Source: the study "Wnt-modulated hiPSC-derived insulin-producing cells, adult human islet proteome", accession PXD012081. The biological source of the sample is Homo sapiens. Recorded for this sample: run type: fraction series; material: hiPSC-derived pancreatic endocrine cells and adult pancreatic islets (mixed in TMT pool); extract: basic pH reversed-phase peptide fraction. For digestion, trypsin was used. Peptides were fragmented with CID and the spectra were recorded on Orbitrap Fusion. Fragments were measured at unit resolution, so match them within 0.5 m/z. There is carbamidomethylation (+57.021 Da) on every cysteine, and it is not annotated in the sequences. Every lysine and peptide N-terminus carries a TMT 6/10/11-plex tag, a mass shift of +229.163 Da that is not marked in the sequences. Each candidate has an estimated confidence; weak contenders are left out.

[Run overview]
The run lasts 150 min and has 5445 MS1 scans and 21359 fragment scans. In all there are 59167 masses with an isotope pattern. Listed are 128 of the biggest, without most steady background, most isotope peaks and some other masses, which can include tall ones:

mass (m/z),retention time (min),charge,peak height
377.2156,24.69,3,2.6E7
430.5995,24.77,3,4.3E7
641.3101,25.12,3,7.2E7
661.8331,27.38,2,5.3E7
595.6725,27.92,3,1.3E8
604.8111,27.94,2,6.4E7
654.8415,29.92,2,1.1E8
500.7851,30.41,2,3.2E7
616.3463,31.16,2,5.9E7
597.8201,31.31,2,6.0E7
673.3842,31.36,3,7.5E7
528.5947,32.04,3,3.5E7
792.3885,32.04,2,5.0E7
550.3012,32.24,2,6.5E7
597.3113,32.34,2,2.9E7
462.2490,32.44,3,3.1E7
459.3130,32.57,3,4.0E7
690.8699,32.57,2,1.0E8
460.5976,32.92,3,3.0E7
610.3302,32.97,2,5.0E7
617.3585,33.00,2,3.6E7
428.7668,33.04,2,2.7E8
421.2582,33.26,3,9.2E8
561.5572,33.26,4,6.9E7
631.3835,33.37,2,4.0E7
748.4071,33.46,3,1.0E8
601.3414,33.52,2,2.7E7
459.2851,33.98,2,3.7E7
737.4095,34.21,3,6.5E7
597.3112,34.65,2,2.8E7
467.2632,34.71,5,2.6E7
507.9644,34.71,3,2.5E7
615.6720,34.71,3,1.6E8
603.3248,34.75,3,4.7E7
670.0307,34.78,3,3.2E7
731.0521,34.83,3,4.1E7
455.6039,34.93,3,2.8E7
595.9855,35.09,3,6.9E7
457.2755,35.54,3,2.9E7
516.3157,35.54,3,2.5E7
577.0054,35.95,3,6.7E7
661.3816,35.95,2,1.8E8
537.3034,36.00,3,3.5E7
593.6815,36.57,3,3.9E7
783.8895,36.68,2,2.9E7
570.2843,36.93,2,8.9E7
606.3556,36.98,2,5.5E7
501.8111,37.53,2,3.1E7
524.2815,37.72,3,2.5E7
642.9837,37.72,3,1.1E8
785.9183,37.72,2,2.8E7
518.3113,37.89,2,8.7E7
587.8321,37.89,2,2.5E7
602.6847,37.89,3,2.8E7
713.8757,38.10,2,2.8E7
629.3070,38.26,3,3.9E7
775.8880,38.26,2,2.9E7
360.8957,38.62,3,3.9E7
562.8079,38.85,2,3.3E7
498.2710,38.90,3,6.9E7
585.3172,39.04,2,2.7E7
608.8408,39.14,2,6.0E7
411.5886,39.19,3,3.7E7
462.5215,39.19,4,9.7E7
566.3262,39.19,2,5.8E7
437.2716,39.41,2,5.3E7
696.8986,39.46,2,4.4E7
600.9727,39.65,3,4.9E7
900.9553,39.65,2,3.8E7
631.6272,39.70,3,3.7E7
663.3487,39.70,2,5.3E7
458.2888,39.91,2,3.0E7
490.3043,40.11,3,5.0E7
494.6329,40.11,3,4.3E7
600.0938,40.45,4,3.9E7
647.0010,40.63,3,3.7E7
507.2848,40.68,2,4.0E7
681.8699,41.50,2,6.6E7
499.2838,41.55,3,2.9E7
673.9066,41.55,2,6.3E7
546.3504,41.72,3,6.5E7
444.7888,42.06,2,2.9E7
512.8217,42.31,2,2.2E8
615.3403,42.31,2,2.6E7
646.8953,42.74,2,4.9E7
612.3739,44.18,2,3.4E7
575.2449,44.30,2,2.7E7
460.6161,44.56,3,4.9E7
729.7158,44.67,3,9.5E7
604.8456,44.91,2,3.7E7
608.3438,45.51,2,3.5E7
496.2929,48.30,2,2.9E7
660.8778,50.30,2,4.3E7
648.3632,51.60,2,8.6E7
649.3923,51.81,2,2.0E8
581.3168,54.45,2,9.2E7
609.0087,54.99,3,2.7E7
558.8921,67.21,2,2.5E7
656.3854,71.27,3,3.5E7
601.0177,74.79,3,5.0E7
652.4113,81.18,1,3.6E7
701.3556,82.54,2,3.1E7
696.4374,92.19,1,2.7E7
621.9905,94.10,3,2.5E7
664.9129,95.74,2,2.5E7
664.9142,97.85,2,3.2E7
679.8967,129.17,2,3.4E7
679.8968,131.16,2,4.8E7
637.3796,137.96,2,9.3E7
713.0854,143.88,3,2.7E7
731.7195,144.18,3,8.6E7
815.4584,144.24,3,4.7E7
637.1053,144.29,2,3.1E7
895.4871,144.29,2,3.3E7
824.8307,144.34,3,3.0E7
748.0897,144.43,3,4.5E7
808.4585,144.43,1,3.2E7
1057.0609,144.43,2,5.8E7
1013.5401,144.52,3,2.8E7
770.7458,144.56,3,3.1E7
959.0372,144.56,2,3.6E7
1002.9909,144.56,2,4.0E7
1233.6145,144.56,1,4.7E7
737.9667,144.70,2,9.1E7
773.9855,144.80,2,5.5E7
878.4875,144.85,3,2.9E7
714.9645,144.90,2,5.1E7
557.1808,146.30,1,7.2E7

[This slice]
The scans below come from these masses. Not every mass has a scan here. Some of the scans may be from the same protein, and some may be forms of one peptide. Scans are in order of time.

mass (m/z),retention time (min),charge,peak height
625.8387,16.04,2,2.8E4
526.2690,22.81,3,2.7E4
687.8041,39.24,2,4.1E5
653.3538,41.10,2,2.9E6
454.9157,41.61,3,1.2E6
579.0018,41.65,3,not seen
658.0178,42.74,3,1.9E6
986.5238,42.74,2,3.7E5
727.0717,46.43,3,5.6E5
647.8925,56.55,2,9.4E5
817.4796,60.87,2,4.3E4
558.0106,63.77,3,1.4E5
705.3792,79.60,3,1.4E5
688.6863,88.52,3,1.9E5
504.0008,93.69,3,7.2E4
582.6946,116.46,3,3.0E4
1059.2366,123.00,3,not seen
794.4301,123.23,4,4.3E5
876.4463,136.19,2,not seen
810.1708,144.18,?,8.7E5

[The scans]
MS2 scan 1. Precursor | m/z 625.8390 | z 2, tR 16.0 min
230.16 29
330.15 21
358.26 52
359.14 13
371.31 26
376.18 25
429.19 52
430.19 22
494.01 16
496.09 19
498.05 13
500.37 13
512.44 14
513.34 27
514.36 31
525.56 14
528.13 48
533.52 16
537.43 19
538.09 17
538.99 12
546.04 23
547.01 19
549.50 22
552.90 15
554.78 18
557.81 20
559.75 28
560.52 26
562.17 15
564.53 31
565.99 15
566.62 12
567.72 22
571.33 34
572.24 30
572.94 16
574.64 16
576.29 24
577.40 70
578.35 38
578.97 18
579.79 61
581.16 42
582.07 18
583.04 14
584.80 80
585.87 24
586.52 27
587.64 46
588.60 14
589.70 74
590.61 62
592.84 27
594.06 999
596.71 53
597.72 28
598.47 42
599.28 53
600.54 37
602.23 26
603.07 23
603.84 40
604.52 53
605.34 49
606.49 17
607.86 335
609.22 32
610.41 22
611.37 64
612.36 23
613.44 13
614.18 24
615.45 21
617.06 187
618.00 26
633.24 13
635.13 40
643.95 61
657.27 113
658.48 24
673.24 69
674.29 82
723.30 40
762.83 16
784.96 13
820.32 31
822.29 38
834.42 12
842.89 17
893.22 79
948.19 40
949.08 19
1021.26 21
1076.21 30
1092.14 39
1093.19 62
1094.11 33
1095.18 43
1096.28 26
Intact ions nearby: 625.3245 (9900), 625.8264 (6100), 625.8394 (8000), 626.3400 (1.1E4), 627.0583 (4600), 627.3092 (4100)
Fragment annotation: 330.15 (a1), 429.19 (b2), 528.13 (b3), 594.06 (y4), 657.27 (b4), 723.30 (y5), 820.32 (b5), 822.29 (y6), 893.22 (y7)
Likeliest peptide: QAVEYQQR [99%]
Protein: Vacuolar protein sorting-associated protein 8 homolog (VPS8, Q8N3P4)

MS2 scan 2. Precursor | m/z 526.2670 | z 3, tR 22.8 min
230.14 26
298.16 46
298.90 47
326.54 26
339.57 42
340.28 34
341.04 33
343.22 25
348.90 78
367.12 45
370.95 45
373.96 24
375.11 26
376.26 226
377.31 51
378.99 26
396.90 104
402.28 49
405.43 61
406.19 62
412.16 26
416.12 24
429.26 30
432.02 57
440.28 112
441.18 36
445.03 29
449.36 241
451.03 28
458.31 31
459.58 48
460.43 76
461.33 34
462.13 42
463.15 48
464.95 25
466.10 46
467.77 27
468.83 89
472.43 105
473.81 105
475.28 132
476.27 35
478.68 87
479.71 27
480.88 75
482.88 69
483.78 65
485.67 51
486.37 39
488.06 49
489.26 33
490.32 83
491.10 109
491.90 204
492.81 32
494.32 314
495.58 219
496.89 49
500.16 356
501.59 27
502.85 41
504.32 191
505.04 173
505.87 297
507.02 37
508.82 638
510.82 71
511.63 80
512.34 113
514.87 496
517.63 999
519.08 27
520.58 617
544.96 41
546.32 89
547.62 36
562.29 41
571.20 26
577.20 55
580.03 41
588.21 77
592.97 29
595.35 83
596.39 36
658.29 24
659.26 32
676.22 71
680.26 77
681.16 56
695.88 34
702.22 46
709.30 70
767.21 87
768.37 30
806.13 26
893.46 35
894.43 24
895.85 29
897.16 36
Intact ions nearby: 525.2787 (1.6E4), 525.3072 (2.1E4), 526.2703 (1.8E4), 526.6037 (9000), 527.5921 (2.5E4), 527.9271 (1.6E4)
Fragment annotation: 396.90 (b5-H2O²⁺), 402.28 (y3), 440.28 (b6-H2O²⁺), 449.36 (b6²⁺), 491.90 (y8²⁺), 500.16 (y4-NH3), 520.58 (precursor-H2O³⁺), 595.35 (b3), 596.39 (b3 isotope), 680.26 (y5), 767.21 (y6), 768.37 (y6 isotope)
Likeliest peptide: HVETNSYDVQR [85%]
Protein: Villin-1 (VIL1, P09327)

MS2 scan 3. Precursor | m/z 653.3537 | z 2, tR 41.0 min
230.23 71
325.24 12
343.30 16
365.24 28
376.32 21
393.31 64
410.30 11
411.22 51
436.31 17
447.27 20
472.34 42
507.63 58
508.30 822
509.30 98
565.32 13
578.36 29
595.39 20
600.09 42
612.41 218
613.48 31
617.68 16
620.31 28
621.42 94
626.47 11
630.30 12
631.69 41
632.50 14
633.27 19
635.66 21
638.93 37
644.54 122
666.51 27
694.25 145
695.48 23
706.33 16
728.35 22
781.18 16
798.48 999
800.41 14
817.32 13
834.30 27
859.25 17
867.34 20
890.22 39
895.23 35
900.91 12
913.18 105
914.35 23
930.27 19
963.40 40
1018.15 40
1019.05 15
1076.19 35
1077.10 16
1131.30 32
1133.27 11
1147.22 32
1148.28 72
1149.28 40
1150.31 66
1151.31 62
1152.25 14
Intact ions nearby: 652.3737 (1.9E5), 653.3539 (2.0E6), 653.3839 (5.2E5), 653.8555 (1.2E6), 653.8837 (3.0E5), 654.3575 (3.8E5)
Fragment annotation: 365.24 (a1), 393.31 (b1), 508.30 (b2), 509.30 (b2 isotope), 612.41 (y5), 613.48 (y5 isotope), 644.54 (precursor-H2O²⁺), 694.25 (b4), 798.48 (y7), 890.22 (b6), 913.18 (y8), 914.35 (y8 isotope)
Likeliest peptide: YN[Deamidated]GEPVQIR [99%]
Protein: Villin-1 (VIL1, P09327)

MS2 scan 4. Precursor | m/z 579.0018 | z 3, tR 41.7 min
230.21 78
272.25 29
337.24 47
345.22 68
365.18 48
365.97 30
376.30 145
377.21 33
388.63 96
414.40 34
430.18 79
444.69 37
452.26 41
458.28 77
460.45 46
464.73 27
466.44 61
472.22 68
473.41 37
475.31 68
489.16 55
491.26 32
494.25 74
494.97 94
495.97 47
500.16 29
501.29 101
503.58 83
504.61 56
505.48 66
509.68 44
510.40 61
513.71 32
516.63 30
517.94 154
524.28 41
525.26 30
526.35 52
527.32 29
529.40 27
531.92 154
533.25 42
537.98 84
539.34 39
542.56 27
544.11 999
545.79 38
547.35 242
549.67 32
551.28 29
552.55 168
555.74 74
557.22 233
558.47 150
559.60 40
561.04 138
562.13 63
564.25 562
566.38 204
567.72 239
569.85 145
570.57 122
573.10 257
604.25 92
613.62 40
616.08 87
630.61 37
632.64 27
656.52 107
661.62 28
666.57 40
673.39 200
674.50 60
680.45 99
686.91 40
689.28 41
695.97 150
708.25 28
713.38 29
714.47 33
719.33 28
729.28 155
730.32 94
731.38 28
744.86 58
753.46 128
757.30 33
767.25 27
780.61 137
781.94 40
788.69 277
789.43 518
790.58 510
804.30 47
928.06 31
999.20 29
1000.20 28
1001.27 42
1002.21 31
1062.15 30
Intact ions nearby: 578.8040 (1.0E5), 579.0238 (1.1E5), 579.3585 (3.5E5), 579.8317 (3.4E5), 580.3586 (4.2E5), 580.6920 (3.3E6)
Fragment annotation: 345.22 (b1), 376.30 (y1), 377.21 (y1 isotope), 475.31 (y2), 501.29 (b2), 503.58 (y7²⁺), 531.92 (b7²⁺), 558.47 (y3-H2O or y8-H2O²⁺), 567.72 (y8²⁺), 573.10 (precursor-H2O³⁺), 673.39 (y4), 674.50 (y4 isotope), 680.45 (b10²⁺), 695.97 (y10²⁺)
Likeliest peptide: DRTQQGFPTVK [99%]
Protein: Nuclear factor of activated T-cells 5 (NFAT5, O94916)

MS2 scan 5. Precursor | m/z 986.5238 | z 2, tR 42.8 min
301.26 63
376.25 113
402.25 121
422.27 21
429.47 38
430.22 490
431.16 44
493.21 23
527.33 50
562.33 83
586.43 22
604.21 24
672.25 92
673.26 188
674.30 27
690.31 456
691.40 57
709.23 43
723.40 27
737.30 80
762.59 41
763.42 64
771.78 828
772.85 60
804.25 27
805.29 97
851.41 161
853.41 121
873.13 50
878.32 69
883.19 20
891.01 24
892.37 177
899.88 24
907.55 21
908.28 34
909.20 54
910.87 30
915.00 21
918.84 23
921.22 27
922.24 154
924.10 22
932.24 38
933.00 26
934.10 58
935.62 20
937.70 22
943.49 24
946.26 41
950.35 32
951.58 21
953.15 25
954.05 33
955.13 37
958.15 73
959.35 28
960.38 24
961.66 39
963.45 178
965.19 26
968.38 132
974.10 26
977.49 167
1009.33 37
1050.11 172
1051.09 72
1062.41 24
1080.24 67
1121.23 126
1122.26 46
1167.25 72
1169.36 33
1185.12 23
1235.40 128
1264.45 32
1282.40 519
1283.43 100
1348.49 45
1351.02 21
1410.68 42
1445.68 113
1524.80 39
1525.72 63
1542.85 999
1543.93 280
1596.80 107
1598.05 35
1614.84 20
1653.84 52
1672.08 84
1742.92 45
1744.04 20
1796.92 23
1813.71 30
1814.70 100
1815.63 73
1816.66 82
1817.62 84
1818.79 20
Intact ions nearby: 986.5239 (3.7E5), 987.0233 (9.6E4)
Fragment annotation: 301.26 (b1), 376.25 (y1), 402.25 (a2), 430.22 (b2), 431.16 (b2 isotope), 527.33 (b3), 562.33 (y3), 672.25 (y4-H2O), 673.26 (y4-NH3), 674.30 (y4-NH3 isotope), 690.31 (y4), 691.40 (y4 isotope), 709.23 (a5), 723.40 (y12²⁺), 737.30 (b5), 771.78 (y13²⁺), 805.29 (y5), 851.41 (b6), 892.37 (y6), 922.24 (b7), 963.45 (y7), 977.49 (precursor-H2O²⁺), 1009.33 (b8), 1062.41 (b9-H2O), 1121.23 (y9), 1122.26 (y9 isotope), 1235.40 (y10), 1264.45 (b11-H2O), 1282.40 (b11), 1283.43 (b11 isotope), 1348.49 (y11), 1410.68 (b12), 1445.68 (y12), 1524.80 (y13-H2O), 1525.72 (y13-NH3), 1542.85 (y13), 1543.93 (y13 isotope), 1596.80 (b14), 1653.84 (y14-H2O)
Likeliest peptide: AEPPLNASASDQGEK [99%]
Protein: Hypoxia up-regulated protein 1 (HYOU1, Q9Y4L1)

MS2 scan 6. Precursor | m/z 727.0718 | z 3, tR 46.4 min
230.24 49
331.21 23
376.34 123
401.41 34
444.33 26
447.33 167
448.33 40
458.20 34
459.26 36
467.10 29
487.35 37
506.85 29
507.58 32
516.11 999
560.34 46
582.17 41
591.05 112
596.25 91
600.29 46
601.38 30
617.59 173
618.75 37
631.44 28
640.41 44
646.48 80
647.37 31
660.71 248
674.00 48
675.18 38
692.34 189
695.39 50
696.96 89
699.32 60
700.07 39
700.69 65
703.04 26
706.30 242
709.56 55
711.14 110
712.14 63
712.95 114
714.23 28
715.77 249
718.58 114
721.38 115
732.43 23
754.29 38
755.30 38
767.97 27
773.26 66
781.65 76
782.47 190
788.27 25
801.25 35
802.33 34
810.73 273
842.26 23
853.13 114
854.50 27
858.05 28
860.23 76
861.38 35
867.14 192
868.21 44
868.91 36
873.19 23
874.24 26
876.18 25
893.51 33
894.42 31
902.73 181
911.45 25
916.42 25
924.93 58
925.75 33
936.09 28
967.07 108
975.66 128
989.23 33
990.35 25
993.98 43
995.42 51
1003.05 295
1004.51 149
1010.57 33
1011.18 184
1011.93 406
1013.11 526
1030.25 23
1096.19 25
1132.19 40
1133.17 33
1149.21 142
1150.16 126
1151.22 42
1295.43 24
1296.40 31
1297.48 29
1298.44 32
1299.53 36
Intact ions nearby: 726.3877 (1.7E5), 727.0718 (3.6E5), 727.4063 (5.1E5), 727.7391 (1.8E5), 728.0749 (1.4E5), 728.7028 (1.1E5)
Fragment annotation: 331.21 (b1), 376.34 (y1), 444.33 (b2), 447.33 (y2), 448.33 (y2 isotope), 516.11 (b5²⁺), 560.34 (y3), 596.25 (b6²⁺), 617.59 (y4), 618.75 (y4 isotope), 660.71 (b7²⁺), 721.38 (precursor-H2O³⁺), 810.73 (b10²⁺), 867.14 (b11²⁺), 902.73 (b12²⁺)
Likeliest peptide: TLKNDCEENGLAK [99%]
Protein: 17S U2 SnRNP complex component HTATSF1 (HTATSF1, O43719)

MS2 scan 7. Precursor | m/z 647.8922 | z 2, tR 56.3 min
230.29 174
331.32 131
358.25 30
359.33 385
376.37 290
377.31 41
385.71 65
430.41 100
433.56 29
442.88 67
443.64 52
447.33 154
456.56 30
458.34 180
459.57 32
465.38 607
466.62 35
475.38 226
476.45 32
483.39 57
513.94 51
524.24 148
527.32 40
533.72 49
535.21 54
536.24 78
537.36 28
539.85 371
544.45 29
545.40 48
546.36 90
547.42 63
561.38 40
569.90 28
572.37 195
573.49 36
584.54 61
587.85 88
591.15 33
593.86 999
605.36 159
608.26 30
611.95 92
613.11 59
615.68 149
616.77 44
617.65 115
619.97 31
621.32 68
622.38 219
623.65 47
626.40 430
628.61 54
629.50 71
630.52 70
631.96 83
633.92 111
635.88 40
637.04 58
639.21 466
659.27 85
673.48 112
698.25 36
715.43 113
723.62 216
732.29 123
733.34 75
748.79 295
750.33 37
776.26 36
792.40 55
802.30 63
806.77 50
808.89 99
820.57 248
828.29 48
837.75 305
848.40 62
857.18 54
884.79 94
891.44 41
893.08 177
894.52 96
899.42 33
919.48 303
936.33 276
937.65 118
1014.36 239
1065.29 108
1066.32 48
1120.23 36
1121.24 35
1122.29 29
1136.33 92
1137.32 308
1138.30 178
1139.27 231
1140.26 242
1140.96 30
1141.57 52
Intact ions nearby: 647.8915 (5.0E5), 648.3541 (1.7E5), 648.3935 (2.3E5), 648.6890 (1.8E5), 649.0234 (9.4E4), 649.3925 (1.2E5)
Fragment annotation: 331.32 (a1), 359.33 (b1), 376.37 (y1), 377.31 (y1 isotope), 430.41 (a2), 458.34 (b2), 475.38 (y2), 476.45 (y2 isotope), 544.45 (a3), 572.37 (b3), 573.49 (b3 isotope), 605.36 (y3-NH3), 622.38 (y3), 639.21 (precursor-H2O²⁺), 673.48 (b4), 723.62 (y4), 820.57 (b5), 837.75 (y5), 919.48 (b6)
Likeliest peptide: EVNTFVK [99%]
Protein: Deoxyguanosine kinase, mitochondrial (DGUOK, Q16854)

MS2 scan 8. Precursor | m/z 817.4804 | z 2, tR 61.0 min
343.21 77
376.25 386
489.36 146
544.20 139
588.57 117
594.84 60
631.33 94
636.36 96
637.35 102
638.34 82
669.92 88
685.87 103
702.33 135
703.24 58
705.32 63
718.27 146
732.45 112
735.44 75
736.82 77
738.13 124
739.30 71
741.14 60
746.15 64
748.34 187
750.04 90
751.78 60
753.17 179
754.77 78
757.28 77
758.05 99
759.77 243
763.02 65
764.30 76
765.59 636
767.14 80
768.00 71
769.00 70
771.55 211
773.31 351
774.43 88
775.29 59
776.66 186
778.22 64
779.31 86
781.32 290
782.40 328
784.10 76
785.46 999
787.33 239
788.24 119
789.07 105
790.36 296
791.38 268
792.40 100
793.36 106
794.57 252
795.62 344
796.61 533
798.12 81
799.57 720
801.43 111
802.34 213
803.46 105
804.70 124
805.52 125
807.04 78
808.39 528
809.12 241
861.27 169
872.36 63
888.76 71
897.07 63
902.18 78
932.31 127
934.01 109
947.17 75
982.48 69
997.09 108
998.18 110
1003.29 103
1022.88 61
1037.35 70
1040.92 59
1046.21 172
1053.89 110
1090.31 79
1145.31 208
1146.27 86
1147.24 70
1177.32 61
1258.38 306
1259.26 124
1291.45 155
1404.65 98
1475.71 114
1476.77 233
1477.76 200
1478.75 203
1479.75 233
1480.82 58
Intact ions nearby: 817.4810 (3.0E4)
Fragment annotation: 343.21 (b1), 376.25 (y1), 489.36 (y2), 544.20 (b3), 631.33 (b4), 702.33 (y4), 703.24 (y4 isotope), 773.31 (y5), 774.43 (y5 isotope), 808.39 (precursor-H2O²⁺), 861.27 (b6), 902.18 (y6), 932.31 (b7), 1003.29 (y7), 1046.21 (b8), 1090.31 (y8), 1145.31 (b9), 1146.27 (b9 isotope), 1177.32 (y9), 1258.38 (b10), 1259.26 (b10 isotope), 1291.45 (y10)
Likeliest peptide: LNSSTEANVIK [99%]
Protein: Nuclear receptor coactivator 7 (NCOA7, Q8NI08)

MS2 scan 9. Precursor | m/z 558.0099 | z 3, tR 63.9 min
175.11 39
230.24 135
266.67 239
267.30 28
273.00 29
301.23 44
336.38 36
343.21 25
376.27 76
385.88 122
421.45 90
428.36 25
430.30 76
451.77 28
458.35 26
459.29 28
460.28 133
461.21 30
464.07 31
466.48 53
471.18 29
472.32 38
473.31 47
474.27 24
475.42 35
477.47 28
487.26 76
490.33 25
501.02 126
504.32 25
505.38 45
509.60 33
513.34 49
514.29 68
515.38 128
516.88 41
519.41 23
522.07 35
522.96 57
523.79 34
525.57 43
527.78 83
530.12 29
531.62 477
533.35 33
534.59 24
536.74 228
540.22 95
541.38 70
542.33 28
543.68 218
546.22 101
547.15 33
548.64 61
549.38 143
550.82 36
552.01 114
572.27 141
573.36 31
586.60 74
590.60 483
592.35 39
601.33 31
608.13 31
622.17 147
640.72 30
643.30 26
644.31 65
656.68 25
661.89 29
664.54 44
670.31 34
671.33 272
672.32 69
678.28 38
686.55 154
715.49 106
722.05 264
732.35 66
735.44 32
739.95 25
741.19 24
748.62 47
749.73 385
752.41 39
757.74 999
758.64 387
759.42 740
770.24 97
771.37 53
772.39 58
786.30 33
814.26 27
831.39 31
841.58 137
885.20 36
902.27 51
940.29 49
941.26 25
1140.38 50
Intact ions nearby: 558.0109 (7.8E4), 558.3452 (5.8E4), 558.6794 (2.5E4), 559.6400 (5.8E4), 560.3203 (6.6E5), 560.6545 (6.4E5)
Fragment annotation: 175.11 (y1), 266.67 (y2²⁺), 301.23 (b1), 385.88 (b6²⁺), 421.45 (b7²⁺), 430.30 (b2), 501.02 (b3 or y7²⁺), 515.38 (y2-NH3), 552.01 (precursor-H2O³⁺), 572.27 (b4), 573.36 (b4 isotope), 622.17 (y10²⁺), 671.33 (b5), 672.32 (b5 isotope), 686.55 (y11²⁺), 715.49 (y4-NH3), 732.35 (y4), 749.73 (b11²⁺), 770.24 (b6), 771.37 (b6 isotope), 831.39 (y5), 841.58 (b7)
Likeliest peptide: AEAAVVAVAEKR [99%]
Protein: Selenoprotein H (SELENOH, Q8IZQ5)

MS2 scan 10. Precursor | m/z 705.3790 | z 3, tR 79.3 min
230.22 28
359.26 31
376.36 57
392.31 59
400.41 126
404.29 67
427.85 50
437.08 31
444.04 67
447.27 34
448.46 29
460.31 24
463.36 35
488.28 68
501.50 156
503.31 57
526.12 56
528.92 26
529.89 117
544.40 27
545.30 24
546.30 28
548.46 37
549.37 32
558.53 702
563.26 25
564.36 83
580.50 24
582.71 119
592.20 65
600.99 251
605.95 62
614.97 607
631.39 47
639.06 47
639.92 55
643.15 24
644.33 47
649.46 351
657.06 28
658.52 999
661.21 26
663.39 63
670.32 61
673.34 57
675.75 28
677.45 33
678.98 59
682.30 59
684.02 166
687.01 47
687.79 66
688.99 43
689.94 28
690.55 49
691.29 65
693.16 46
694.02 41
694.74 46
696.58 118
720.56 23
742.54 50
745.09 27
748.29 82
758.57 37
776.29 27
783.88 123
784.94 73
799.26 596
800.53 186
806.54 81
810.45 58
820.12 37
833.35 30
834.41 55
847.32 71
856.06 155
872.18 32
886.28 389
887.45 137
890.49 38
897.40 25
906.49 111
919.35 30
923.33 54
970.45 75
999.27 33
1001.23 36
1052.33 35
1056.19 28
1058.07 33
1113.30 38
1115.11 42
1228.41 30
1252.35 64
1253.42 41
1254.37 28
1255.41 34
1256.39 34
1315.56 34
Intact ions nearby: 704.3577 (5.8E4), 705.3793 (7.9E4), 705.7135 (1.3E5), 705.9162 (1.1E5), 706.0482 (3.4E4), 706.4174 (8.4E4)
Fragment annotation: 400.41 (y8²⁺), 501.50 (b7²⁺), 529.89 (b8²⁺), 558.53 (b9²⁺), 600.99 (b3), 614.97 (b10²⁺), 649.46 (b11-H2O²⁺), 658.52 (b11²⁺), 748.29 (y16-H2O²⁺), 799.26 (y8), 800.53 (y17²⁺), 806.54 (b14²⁺), 856.06 (b15²⁺), 886.28 (y9), 887.45 (y9 isotope), 906.49 (b16²⁺), 999.27 (y10), 1001.23 (b7), 1228.41 (b10), 1315.56 (b11)
Likeliest peptide: HFSVTAEGGLSPAQVTGAR [99%]
Protein: Sarcoplasmic/endoplasmic reticulum calcium ATPase 3 (ATP2A3, Q93084)

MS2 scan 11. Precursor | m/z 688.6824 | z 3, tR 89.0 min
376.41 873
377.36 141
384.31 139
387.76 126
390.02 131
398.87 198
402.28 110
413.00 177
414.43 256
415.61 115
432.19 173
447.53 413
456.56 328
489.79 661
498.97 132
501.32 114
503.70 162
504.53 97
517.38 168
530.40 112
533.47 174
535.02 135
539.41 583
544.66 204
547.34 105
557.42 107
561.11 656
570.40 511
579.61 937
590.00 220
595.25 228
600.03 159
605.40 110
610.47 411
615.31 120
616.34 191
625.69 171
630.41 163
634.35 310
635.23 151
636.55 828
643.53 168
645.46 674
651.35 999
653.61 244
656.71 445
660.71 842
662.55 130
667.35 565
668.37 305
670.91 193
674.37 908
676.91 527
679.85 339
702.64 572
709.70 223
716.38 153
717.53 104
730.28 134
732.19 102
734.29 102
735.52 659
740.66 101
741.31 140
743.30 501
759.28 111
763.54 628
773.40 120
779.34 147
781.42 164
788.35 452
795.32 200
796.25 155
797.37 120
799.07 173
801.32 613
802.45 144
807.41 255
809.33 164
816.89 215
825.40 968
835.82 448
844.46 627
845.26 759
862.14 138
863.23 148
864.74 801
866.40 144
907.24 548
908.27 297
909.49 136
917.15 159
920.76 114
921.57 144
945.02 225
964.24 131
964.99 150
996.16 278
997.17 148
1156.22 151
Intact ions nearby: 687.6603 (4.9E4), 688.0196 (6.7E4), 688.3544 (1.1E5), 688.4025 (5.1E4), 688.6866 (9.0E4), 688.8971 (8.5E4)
Fragment annotation: 376.41 (y1), 377.36 (y1 isotope), 498.97 (b6²⁺), 535.02 (y6²⁺), 539.41 (y2), 636.55 (b3), 667.35 (y3), 668.37 (y3 isotope), 763.54 (b10²⁺), 845.26 (b11²⁺)
Likeliest peptide: QDYCSICLQQYK [98%]
Protein: Vacuolar protein sorting-associated protein 8 homolog (VPS8, Q8N3P4)

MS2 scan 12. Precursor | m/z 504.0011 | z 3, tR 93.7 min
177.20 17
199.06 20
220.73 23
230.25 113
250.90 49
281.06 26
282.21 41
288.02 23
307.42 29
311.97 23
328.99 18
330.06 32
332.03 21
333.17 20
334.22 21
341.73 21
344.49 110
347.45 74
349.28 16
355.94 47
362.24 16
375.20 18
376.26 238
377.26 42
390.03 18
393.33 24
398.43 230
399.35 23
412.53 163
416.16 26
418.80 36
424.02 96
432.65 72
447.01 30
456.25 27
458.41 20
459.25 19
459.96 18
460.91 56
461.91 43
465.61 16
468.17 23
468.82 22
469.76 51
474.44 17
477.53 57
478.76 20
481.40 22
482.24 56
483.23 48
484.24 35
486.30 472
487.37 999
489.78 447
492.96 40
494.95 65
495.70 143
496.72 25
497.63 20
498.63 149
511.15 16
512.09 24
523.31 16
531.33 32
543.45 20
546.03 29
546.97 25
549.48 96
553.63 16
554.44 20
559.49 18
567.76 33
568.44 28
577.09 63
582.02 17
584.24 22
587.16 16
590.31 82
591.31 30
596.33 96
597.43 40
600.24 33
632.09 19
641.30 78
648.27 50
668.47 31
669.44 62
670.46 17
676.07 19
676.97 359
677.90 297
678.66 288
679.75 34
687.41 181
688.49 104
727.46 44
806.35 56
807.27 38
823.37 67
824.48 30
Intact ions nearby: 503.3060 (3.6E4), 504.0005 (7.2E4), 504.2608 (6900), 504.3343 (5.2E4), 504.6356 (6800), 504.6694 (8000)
Fragment annotation: 344.49 (y4²⁺), 376.26 (y1), 377.26 (y1 isotope), 412.53 (b5²⁺), 590.31 (y3), 591.31 (y3 isotope), 596.33 (b3-NH3), 597.43 (b3-NH3 isotope), 687.41 (y4), 688.49 (y4 isotope)
Likeliest peptide: NRLPLPTIK [99%]
Protein: Cytosolic carboxypeptidase 1 (AGTPBP1, Q9UPW5)

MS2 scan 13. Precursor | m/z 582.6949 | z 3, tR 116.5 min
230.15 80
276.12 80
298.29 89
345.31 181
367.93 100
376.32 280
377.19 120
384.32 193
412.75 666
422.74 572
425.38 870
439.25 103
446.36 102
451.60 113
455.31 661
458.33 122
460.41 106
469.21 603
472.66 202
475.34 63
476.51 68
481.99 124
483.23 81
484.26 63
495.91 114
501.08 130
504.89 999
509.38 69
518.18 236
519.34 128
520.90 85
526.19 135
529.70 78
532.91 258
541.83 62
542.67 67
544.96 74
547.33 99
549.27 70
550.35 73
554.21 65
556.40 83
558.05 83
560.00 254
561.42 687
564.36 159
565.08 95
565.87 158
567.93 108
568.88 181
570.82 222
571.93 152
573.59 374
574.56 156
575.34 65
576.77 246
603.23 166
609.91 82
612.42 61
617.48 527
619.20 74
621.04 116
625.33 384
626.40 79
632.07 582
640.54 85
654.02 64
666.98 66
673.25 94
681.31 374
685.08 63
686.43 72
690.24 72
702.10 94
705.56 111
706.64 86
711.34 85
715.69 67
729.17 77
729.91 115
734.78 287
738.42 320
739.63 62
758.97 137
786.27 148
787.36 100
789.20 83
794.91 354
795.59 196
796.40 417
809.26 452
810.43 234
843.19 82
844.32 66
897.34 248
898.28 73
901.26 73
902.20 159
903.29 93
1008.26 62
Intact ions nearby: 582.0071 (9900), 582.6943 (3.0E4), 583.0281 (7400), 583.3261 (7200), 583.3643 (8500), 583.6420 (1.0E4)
Fragment annotation: 367.93 (b2²⁺), 425.38 (b3²⁺), 469.21 (b4²⁺), 518.18 (b5²⁺), 576.77 (precursor-H2O³⁺), 632.07 (b7²⁺), 681.31 (b8²⁺), 711.34 (y6), 729.91 (b9²⁺), 897.34 (y8), 898.28 (y8 isotope)
Likeliest peptide: FKDSVINVPLR [99%]
Protein: Phosphatidylinositol-3,5-bisphosphate 3-phosphatase MTMR4 (MTMR4, Q9NYA4)

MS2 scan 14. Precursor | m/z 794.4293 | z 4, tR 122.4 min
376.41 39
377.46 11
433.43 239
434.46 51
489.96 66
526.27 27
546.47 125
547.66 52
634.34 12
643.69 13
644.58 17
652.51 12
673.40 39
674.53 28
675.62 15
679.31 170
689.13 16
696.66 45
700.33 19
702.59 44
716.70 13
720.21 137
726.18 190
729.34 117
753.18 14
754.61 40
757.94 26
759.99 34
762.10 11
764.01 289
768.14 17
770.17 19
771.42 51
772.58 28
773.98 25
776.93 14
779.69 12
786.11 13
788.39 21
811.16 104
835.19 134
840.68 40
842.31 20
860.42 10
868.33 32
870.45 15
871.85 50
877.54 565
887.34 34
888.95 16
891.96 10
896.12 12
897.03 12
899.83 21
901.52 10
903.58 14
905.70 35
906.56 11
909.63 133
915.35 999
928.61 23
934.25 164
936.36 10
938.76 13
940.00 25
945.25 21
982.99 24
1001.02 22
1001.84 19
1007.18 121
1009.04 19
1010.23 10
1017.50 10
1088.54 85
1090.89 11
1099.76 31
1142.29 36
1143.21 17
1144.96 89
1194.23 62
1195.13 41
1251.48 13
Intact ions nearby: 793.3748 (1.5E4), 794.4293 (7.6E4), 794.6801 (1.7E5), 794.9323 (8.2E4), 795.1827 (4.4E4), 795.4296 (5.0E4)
Fragment annotation: 376.41 (y1), 377.46 (y1 isotope), 433.43 (y2), 434.46 (y2 isotope), 546.47 (y3), 547.66 (y3 isotope), 679.31 (b10²⁺), 771.42 (y5-NH3), 772.58 (y5-NH3 isotope), 788.39 (y5), 877.54 (b22³⁺), 909.63 (y15²⁺), 934.25 (b24³⁺), 1144.96 (b19²⁺), 1194.23 (b20²⁺)
Likeliest peptide: IRYESGDHVAVYPANDSALVNQLGK [99%]
Protein: NADPH--cytochrome P450 reductase (POR, P16435)

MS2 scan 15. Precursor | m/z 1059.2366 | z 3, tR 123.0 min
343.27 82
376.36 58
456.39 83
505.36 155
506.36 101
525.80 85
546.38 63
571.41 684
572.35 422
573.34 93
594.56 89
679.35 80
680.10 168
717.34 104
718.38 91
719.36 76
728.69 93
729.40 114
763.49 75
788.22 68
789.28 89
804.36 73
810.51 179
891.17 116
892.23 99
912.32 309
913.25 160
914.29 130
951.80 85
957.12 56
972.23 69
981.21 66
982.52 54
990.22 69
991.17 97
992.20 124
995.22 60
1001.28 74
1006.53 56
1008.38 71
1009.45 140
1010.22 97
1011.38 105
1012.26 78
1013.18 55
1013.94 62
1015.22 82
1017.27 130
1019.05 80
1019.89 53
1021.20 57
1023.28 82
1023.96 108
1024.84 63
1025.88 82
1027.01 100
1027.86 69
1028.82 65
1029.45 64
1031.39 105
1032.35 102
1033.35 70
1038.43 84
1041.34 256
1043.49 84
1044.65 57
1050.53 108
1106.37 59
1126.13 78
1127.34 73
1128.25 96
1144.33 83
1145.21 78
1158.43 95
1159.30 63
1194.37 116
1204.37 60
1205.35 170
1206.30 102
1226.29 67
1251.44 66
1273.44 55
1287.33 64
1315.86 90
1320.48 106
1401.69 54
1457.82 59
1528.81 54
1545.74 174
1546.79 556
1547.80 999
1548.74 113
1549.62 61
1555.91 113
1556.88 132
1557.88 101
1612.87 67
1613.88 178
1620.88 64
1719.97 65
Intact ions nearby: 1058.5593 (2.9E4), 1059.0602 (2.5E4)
Relative to scan 14, this peptide measures about 1.00 Da heavier. Shared peaks include that scan's b10²⁺, y1 and y3.
Fragment annotation: 343.27 (b1), 376.36 (y1), 525.80 (b7²⁺), 546.38 (y3), 594.56 (b8²⁺), 679.35 (b10²⁺), 810.51 (b12²⁺), 951.80 (b15²⁺), 995.22 (y17²⁺), 1009.45 (b16²⁺), 1050.53 (b7), 1315.86 (b22²⁺), 1556.88 (y13), 1557.88 (y13 isotope), 1719.97 (y14)
Likeliest peptide: IRYESGDHVAVYPAN[Deamidated]DSALVNQLGK [60%]; or IRYESGDHVAVYPANDSALVNQLGK picked at isotope +1 [20%]
The extra dalton could be deamidation or an isotope peak.
Protein: NADPH--cytochrome P450 reductase (POR, P16435)

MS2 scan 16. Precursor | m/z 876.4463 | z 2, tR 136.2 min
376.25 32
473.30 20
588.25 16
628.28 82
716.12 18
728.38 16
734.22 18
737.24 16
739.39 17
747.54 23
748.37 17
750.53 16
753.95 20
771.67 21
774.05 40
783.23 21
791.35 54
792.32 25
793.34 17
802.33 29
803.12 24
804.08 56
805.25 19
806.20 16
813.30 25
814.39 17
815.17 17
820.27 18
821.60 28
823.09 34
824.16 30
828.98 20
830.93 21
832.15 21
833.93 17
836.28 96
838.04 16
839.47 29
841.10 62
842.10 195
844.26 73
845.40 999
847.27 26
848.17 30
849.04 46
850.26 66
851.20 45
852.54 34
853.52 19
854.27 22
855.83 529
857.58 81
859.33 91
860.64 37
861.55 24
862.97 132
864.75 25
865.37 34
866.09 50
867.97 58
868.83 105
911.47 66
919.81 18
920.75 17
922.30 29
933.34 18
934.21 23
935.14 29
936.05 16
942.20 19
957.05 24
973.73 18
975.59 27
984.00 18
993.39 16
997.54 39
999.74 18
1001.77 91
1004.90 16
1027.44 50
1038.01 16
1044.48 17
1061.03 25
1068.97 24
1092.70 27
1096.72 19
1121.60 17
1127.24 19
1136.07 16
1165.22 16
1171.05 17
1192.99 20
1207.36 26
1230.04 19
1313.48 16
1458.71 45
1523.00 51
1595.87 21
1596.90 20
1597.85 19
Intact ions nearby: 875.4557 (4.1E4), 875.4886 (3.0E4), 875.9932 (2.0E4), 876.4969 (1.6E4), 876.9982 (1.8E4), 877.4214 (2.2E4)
Fragment annotation: nothing assigned
Likeliest peptide: none found

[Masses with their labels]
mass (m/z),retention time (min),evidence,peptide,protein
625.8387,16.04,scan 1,QAVEYQQR,VPS8
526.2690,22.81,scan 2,HVETNSYDVQR,VIL1
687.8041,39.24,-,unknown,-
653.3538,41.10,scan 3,YN[Deamidated]GEPVQIR,VIL1
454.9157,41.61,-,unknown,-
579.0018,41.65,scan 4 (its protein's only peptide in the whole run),DRTQQGFPTVK,NFAT5 (rests on one peptide)
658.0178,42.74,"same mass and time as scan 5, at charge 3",AEPPLNASASDQGEK,HYOU1
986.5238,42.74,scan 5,AEPPLNASASDQGEK,HYOU1
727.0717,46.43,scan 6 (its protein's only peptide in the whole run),TLKNDCEENGLAK,HTATSF1 (rests on one peptide)
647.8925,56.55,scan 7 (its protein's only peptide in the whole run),EVNTFVK,DGUOK (rests on one peptide)
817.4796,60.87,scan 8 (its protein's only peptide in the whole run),LNSSTEANVIK,NCOA7 (rests on one peptide)
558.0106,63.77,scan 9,AEAAVVAVAEKR,SELENOH
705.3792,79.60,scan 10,HFSVTAEGGLSPAQVTGAR,ATP2A3
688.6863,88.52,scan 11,QDYCSICLQQYK,VPS8
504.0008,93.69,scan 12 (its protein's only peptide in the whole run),NRLPLPTIK,AGTPBP1 (rests on one peptide)
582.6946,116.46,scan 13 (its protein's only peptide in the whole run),FKDSVINVPLR,MTMR4 (rests on one peptide)
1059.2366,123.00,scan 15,IRYESGDHVAVYPAN[Deamidated]DSALVNQLGK (uncertain),POR
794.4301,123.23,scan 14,IRYESGDHVAVYPANDSALVNQLGK,POR
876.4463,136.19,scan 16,unknown,-
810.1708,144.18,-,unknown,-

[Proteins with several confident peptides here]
- Scans 1 and 11: 2 peptides of Vacuolar protein sorting-associated protein 8 homolog (VPS8, Q8N3P4). These scans cover residues 804-811 and 1255-1266 of its 1428 residues.
- Scans 2 and 3: 2 peptides of Villin-1 (VIL1, P09327). These scans cover residues 128-138 and 470-478 of its 827 residues.